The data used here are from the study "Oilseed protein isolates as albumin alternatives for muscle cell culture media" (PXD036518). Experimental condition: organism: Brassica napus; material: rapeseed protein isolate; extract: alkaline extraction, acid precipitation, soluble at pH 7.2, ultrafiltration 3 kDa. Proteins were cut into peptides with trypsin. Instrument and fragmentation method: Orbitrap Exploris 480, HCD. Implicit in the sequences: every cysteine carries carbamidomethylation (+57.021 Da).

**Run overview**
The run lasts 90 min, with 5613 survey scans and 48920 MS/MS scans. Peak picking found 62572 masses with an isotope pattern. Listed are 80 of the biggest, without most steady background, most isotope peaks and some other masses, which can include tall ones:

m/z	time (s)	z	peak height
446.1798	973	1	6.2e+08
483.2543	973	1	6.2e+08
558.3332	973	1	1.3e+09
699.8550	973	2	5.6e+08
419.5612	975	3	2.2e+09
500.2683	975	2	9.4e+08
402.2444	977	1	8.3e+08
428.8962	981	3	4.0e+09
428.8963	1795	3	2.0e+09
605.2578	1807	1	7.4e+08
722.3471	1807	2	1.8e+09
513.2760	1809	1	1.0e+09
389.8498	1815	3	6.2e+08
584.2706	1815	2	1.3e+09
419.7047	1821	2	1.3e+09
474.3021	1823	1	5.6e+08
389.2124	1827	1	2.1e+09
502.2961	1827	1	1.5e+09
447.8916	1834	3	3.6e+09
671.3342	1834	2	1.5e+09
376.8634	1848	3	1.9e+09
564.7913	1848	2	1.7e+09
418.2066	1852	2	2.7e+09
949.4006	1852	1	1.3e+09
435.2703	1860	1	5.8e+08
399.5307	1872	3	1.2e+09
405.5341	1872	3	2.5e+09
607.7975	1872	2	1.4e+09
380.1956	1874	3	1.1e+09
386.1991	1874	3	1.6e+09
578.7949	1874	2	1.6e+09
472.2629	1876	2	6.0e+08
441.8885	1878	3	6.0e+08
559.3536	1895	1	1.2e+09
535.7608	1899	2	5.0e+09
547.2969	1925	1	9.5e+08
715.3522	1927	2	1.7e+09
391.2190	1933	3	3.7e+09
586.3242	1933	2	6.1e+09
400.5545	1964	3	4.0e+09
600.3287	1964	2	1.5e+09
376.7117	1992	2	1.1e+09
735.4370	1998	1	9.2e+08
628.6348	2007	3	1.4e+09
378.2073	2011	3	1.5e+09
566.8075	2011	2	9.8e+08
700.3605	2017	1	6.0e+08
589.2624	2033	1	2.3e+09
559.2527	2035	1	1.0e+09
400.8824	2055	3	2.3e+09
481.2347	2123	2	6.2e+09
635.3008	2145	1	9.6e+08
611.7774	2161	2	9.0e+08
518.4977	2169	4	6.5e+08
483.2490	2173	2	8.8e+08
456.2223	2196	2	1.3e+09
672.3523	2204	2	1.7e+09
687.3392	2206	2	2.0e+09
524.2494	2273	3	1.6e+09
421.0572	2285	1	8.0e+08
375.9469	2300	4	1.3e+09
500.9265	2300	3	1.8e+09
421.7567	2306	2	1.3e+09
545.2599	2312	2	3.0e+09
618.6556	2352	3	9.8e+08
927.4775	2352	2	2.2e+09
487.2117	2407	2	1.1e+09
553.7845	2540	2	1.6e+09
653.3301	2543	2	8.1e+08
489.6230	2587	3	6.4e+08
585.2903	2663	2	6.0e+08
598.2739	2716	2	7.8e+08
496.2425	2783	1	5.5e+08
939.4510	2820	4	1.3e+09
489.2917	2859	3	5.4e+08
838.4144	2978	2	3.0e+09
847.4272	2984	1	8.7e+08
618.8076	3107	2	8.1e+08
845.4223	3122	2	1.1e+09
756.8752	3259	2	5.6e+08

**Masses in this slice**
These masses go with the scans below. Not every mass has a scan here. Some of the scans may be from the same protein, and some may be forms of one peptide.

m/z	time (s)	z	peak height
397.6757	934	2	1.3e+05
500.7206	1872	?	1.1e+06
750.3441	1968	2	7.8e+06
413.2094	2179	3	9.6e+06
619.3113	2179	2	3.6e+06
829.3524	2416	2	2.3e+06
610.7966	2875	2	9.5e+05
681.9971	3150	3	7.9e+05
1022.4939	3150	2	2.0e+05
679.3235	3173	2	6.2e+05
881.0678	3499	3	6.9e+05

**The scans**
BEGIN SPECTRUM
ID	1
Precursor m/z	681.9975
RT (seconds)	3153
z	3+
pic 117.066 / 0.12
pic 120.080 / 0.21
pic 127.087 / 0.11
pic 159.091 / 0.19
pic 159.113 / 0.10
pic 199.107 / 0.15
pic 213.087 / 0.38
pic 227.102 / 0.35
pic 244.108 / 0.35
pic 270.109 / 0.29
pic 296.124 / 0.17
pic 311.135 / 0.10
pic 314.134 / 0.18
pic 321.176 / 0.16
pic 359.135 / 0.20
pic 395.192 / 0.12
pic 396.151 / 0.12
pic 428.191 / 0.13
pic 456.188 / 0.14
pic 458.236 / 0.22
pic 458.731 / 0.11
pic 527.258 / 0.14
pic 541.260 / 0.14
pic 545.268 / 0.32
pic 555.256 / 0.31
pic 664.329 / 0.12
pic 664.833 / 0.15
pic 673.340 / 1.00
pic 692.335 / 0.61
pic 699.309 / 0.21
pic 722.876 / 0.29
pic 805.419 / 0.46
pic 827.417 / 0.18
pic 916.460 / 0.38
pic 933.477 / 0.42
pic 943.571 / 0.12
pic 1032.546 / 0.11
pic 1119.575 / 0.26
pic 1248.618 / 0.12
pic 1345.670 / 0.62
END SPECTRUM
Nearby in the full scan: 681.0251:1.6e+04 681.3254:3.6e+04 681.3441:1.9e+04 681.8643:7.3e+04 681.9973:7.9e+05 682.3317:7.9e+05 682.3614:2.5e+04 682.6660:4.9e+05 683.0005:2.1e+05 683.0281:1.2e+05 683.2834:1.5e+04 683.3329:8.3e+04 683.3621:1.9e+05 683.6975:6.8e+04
Ions assigned: 117.066: a2 | 120.080: imm F | 159.091: imm W | 199.107: internal-PE-CO | 213.087: internal-PD | 227.102: internal-PE | 244.108: internal-GW | 270.109: internal-GPD | 296.124: internal-PES-H2O | 314.134: internal-PES | 321.176: y3 | 359.135: internal-DGW | 396.151: b5-H2O | 456.188: internal-PDGW | 458.236: y4 | 458.731: y8-NH3²⁺ | 527.258: y5-H2O | 541.260: internal-PESVQ | 545.268: y5 | 555.256: internal-PDGWV | 664.329: y12-H2O²⁺ | 664.833: y12-NH3²⁺ | 673.340: y12²⁺ | 692.335: y6 | 699.309: b7 | 722.876: y13²⁺ | 805.419: y7 | 916.460: y8-NH3 | 933.477: y8 | 1032.546: y9 | 1119.575: y10 | 1248.618: y11 | 1345.670: y12
Ranked matches: {"SGPDGWVPESVQIFSHSSK": "confident, 99%"}

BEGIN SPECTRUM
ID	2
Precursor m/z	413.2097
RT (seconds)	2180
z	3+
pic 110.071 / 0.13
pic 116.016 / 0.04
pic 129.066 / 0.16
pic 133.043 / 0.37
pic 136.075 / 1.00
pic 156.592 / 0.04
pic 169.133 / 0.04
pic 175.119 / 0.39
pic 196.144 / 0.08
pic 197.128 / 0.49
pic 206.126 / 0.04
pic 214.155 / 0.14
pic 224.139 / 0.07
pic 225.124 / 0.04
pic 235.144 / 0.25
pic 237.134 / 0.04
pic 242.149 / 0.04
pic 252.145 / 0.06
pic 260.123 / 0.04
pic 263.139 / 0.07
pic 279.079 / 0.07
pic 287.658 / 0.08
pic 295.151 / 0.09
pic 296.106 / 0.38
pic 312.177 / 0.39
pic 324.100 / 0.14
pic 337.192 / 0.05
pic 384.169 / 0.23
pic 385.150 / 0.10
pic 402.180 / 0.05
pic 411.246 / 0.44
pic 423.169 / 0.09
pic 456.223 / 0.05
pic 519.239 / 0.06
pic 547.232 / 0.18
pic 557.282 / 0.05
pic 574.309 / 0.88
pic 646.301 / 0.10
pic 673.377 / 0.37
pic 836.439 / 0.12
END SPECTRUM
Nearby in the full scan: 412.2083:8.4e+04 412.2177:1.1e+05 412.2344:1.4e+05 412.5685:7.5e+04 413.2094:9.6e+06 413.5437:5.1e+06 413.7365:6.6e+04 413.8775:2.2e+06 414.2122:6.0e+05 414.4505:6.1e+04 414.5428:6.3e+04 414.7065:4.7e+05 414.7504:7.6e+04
Ions assigned: 110.071: imm H | 133.043: imm C(cam) | 136.075: imm Y | 156.592: y2²⁺ | 175.119: y1 | 206.126: y3²⁺ | 214.155: a2 | 224.139: b2-H2O | 225.124: b2-NH3 | 235.144: internal-YV-CO | 237.134: internal-VH | 242.149: b2 | 263.139: internal-YV | 287.658: y4²⁺ | 295.151: y2-NH3 | 296.106: internal-CY-CO | 312.177: y2 | 324.100: internal-CY | 337.192: y5²⁺ | 384.169: b3-H2O | 385.150: b3-NH3 | 402.180: b3 | 411.246: y3 | 423.169: internal-CYV | 547.232: b4-H2O | 557.282: y4-NH3 | 574.309: y4 | 646.301: b5-H2O | 673.377: y5 | 836.439: y6
Ranked matches: {"QICYVYVHR": "confident, 99%"}

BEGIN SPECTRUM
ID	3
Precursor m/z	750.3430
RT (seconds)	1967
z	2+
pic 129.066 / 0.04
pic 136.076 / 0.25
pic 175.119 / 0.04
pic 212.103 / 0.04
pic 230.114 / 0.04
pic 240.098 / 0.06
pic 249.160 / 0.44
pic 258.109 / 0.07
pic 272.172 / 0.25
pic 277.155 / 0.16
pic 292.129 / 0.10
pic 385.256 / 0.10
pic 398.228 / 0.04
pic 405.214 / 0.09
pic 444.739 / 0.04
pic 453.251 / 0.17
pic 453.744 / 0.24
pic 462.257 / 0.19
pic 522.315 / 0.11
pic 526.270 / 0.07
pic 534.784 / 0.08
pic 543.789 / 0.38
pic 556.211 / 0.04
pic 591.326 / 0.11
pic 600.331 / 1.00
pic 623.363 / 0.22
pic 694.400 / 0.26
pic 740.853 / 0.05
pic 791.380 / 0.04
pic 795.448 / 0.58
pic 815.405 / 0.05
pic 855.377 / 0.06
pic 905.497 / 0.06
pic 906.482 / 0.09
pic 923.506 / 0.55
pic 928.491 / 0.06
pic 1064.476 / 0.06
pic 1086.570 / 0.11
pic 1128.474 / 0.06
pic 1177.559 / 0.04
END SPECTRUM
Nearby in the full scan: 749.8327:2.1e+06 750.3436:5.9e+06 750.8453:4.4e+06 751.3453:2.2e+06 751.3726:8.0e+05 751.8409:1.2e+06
Ions assigned: 136.076: imm Y | 175.119: y1 | 230.114: a2 | 240.098: b2-H2O | 258.109: b2 | 791.380: y7-CH4SO | 855.377: y7 | 1064.476: y10-CH4SO | 1128.474: y10 | 1177.559: y11-CH4SO
Ranked matches: {"EQLGSEGYQQM(ox)GR with an M+1 precursor": "doubtful, 35%"}

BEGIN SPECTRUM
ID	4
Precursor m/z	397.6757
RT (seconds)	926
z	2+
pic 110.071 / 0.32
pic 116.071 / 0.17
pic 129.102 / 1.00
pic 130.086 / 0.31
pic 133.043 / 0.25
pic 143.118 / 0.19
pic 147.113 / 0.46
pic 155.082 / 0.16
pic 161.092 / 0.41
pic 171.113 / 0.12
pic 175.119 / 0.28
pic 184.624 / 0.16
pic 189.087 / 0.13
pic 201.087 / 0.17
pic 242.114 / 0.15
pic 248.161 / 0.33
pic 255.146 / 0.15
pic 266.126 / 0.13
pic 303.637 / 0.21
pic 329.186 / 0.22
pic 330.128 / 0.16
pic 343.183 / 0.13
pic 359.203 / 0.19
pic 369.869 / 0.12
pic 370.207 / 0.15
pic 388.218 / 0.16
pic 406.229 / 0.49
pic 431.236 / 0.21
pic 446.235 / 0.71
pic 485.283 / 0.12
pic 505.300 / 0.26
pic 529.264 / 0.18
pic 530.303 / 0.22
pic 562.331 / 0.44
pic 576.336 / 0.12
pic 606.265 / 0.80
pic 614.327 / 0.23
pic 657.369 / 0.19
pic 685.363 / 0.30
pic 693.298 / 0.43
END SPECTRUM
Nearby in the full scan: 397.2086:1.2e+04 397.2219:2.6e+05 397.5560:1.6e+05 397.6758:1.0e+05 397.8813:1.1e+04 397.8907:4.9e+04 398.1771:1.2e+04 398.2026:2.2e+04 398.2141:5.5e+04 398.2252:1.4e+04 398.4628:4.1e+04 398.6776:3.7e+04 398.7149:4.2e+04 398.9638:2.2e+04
Ions assigned: 133.043: imm C(cam) | 161.092: a2 | 175.119: y1 | 189.087: b2 | 255.146: y2-NH3 | 303.637: y5²⁺ | 359.203: y3 | 446.235: y4 | 606.265: y5 | 693.298: y6
Ranked matches: {"TSCSSPR": "fairly confident, 90%"}
Likely also present: RKAEEAVGTTK (3+, m/z 397.22): 147.113: y1 | 248.161: y2 | 406.229: y4 | 485.283: b4 | 505.300: y5 | 576.336: y6 | 614.327: b5 | 685.363: b6

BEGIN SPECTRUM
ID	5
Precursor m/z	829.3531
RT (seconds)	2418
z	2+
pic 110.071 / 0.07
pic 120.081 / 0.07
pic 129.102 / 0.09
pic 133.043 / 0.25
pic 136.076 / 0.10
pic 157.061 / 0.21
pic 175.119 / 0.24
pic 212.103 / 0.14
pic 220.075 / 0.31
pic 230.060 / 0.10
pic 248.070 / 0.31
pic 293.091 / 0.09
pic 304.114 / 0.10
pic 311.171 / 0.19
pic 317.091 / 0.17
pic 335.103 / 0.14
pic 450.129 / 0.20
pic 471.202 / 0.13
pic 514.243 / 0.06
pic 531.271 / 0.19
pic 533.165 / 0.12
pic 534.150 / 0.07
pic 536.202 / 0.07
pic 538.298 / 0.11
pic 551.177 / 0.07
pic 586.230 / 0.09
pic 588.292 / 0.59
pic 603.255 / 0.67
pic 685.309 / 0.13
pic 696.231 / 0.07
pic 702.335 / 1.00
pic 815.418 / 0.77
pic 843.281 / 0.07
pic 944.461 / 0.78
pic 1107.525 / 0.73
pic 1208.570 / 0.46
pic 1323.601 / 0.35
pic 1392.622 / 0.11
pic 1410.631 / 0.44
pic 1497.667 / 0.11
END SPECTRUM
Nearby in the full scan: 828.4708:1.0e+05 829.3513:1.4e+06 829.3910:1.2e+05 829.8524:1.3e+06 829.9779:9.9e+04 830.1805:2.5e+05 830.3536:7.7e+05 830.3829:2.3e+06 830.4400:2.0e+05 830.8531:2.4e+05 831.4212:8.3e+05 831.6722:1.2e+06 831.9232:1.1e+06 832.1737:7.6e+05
Ions assigned: 133.043: a1 | 136.076: imm Y | 175.119: y1 | 220.075: a2 | 230.060: b2-H2O | 248.070: b2 | 304.114: internal-SDT | 317.091: b3-H2O | 335.103: b3 | 450.129: b4 | 514.243: y4-NH3 | 531.271: y4 | 533.165: b5-H2O | 551.177: b5 | 588.292: y5 | 685.309: y6-NH3 | 696.231: b6-H2O | 702.335: y6 | 815.418: y7 | 843.281: b7 | 944.461: y8 | 1107.525: y9 | 1208.570: y10 | 1323.601: y11 | 1392.622: y12-H2O | 1410.631: y12 | 1497.667: y13
Ranked matches: {"CSSDTYEINGPCVR": "confident, 99%"}

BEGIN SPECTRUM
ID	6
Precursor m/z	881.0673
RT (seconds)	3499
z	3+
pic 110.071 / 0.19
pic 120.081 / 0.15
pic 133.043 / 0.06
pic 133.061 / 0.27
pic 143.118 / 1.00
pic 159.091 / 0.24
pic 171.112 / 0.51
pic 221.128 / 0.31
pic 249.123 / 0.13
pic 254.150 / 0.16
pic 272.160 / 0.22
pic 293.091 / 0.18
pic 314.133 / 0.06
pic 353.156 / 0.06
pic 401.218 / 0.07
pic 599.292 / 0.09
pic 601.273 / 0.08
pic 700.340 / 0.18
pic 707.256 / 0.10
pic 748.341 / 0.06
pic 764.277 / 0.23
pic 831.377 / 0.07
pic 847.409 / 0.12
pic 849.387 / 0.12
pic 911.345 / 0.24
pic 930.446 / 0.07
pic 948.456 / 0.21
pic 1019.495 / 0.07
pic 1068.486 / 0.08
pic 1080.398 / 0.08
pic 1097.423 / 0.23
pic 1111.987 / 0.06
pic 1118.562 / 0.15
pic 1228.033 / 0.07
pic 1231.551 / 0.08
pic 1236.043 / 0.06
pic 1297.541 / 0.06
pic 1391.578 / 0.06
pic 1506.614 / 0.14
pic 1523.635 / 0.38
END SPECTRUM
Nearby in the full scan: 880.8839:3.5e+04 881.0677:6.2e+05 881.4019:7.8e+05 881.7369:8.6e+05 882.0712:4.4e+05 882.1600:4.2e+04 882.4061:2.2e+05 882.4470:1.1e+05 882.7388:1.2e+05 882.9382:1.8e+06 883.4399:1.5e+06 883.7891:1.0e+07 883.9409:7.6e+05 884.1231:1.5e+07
Ions assigned: 110.071: imm H | 120.081: imm F | 133.043: imm C(cam) | 133.061: y1 | 143.118: a2 | 159.091: imm W | 171.112: b2 | 221.128: internal-TF-CO | 249.123: internal-TF | 254.150: b3-H2O | 272.160: b3 | 293.091: y2 | 314.133: internal-PES | 353.156: internal-NTH | 401.218: b4-H2O | 707.256: y5 | 764.277: y6 | 911.345: y7 | 1019.495: b9 | 1080.398: y8-NH3 | 1097.423: y8 | 1111.987: y18²⁺ | 1118.562: b10 | 1236.043: y20²⁺ | 1297.541: y10 | 1506.614: y12-NH3 | 1523.635: y12
Ranked matches: {"AVTFTFNTHVPESIWFGHNYCN": "confident, 99%"}

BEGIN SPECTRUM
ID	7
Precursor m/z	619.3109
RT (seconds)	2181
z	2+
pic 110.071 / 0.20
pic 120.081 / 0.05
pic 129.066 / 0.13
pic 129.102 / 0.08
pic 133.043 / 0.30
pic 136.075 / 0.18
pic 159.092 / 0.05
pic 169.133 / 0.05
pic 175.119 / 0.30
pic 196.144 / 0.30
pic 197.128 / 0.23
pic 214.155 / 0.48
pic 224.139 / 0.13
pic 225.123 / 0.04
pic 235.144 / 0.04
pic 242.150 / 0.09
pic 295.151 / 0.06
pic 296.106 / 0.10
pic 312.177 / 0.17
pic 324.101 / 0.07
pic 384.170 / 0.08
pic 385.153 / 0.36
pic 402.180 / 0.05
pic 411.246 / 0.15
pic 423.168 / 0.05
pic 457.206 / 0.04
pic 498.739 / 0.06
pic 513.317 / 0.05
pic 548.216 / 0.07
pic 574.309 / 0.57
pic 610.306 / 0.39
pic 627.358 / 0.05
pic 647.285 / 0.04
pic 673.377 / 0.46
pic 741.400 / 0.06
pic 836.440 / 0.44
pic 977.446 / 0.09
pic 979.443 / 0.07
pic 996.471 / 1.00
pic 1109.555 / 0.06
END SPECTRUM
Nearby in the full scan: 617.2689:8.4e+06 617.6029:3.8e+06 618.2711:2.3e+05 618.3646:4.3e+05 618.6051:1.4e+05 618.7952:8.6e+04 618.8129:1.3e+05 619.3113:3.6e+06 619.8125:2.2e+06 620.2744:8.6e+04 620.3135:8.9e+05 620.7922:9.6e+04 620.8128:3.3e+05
The same neutral mass as scan 2, in a different charge state and at about the same time. Recurring here: that scan's b2, b3, y1, y2, y3, y4, y5 and y6.
Ions assigned: 110.071: imm H | 133.043: imm C(cam) | 136.075: imm Y | 175.119: y1 | 214.155: a2 | 224.139: b2-H2O | 225.123: b2-NH3 | 242.150: b2 | 295.151: y2-NH3 | 296.106: internal-CY-CO | 312.177: y2 | 324.101: internal-CY | 384.170: b3-H2O | 385.153: b3-NH3 | 402.180: b3 | 411.246: y3 | 423.168: internal-CYV | 498.739: y7²⁺ | 548.216: b4-NH3 | 574.309: y4 | 610.306: p-H2O²⁺ | 647.285: b5-NH3 | 673.377: y5 | 836.440: y6 | 979.443: y7-NH3 | 996.471: y7 | 1109.555: y8
Ranked matches: {"QICYVYVHR": "confident, 99%"}

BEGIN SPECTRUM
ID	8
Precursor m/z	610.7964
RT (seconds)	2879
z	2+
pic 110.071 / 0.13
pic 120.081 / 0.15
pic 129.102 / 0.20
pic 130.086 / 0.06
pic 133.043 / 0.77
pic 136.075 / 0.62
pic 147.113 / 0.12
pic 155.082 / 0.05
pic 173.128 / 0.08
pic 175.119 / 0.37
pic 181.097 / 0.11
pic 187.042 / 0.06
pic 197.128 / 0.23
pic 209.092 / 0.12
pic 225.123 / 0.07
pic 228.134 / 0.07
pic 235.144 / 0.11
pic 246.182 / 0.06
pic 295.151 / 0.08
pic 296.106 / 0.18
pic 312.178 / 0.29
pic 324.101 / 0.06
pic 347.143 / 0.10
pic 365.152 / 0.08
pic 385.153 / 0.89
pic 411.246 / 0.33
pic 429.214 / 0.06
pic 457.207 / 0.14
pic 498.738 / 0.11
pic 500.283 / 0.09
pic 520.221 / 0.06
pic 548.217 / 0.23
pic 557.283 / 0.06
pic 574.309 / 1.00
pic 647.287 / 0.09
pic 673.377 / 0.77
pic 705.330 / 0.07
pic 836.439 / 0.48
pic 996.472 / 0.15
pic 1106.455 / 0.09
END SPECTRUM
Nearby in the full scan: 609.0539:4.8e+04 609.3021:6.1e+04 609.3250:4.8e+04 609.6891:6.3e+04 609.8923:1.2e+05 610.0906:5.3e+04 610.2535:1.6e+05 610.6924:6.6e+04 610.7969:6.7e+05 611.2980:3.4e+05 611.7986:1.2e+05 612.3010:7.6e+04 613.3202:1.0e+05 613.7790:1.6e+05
Against scan 7, this peptide measures about 17.03 Da lighter. Shared peaks include scan 7's y1, y2, y3, y4, y5, y6, y7 and y7²⁺. Moved by the same mass: that scan's b2 to 225.123, b3 to 385.153.
Ions assigned: 110.071: imm H | 133.043: imm C(cam) | 136.075: imm Y | 175.119: y1 | 197.128: a2 | 225.123: b2 | 295.151: y2-NH3 | 296.106: internal-CY-CO | 312.178: y2 | 324.101: internal-CY | 385.153: b3 | 411.246: y3 | 498.738: y7²⁺ | 520.221: a4 | 548.217: b4 | 557.283: y4-NH3 | 574.309: y4 | 647.287: b5 | 673.377: y5 | 836.439: y6 | 996.472: y7
Ranked matches: {"(pyro)-QICYVYVHR": "confident, 99%"}

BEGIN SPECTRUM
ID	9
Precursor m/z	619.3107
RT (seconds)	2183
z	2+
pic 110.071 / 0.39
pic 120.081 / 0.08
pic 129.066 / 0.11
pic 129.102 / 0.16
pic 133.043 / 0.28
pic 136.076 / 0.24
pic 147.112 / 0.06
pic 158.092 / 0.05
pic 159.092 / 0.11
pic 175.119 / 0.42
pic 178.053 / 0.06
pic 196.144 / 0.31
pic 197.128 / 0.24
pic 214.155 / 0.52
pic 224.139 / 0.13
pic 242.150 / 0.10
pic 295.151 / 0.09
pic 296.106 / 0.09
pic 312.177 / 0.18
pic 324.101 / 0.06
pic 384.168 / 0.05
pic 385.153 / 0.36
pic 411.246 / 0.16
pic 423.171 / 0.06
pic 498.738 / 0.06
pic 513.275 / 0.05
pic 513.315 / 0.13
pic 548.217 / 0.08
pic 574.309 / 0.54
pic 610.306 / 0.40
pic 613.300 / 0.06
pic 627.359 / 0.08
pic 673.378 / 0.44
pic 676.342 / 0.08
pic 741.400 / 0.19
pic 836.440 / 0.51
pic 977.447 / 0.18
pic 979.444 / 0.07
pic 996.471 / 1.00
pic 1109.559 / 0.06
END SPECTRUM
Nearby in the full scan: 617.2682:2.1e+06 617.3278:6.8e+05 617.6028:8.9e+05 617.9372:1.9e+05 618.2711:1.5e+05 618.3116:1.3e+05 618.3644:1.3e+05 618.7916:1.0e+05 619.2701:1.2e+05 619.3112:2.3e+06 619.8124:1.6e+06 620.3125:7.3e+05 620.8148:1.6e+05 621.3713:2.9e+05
Same precursor as scan 7 and at about the same time. Recurring here: that scan's y2, y3, y4, y5, y6, y7, y7²⁺ and y8.
Ions assigned: 110.071: imm H | 133.043: imm C(cam) | 136.076: imm Y | 158.092: y1-NH3 | 175.119: y1 | 214.155: a2 | 224.139: b2-H2O | 242.150: b2 | 295.151: y2-NH3 | 296.106: internal-CY-CO | 312.177: y2 | 324.101: internal-CY | 384.168: b3-H2O | 385.153: b3-NH3 | 411.246: y3 | 423.171: internal-CYV | 498.738: y7²⁺ | 548.217: b4-NH3 | 574.309: y4 | 610.306: p-H2O²⁺ | 673.378: y5 | 836.440: y6 | 979.444: y7-NH3 | 996.471: y7 | 1109.559: y8
Ranked matches: {"QICYVYVHR": "confident, 99%"}

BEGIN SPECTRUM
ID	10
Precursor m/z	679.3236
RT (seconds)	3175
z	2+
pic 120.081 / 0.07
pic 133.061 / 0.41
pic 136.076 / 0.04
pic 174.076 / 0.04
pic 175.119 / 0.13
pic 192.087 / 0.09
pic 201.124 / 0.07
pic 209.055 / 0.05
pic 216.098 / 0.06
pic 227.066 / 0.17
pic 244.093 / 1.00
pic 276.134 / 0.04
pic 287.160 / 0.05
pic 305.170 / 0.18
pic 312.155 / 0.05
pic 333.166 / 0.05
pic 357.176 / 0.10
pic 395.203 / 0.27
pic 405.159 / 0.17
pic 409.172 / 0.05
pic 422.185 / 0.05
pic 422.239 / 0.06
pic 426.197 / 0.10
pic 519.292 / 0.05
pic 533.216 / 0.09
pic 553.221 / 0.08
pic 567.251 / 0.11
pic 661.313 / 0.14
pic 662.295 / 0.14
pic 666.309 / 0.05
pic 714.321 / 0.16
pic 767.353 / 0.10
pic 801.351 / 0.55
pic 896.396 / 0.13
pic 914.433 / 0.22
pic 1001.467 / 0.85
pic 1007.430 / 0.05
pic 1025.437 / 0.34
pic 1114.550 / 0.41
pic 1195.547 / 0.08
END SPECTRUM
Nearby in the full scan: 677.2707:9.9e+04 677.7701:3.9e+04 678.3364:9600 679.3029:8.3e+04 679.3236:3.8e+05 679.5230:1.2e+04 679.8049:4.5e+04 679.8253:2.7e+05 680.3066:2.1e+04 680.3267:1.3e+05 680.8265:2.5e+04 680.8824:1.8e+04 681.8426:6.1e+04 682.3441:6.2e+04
Ions assigned: 120.081: imm F | 136.076: imm Y | 175.119: y1 | 201.124: internal-IS | 216.098: a2 | 227.066: b2-NH3 | 244.093: b2 | 357.176: b3 | 395.203: y3 | 426.197: b4-H2O | 567.251: y5 | 714.321: y6 | 801.351: y7 | 914.433: y8 | 1001.467: y9 | 1114.550: y10
Ranked matches: {"DQISLSFGDGYR": "confident, 99%"}

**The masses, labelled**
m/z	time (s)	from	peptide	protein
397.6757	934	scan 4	TSCSSPR	hypothetical protein (A0A816VXP4)
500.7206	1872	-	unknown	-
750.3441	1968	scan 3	EQLGSEGYQQM(ox)GR with an M+1 precursor (only a guess)	BnaCnng27950D protein (O65725), if the peptide is right
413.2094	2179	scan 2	QICYVYVHR	hypothetical protein (A0A816VXP4)
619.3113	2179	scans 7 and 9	QICYVYVHR	hypothetical protein (A0A816VXP4)
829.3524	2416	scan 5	CSSDTYEINGPCVR	hypothetical protein (A0A816VXP4)
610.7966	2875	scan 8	(pyro)-QICYVYVHR	hypothetical protein (A0A816VXP4)
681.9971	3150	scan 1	SGPDGWVPESVQIFSHSSK	hypothetical protein (A0A816VXP4)
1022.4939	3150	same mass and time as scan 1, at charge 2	SGPDGWVPESVQIFSHSSK	hypothetical protein (A0A816VXP4)
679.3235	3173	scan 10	DQISLSFGDGYR	hypothetical protein (A0A816VXP4)
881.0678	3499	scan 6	AVTFTFNTHVPESIWFGHNYCN	hypothetical protein (A0A816VXP4)

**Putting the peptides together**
- Scans 1, 2, 4, 5, 6, 7, 8, 9 and 10: 6 peptides of hypothetical protein (DARMORV10_A03P03110.1, A0A816VXP4). These scans cover residues 500-506, 510-521 and 540-603 of its 605 residues.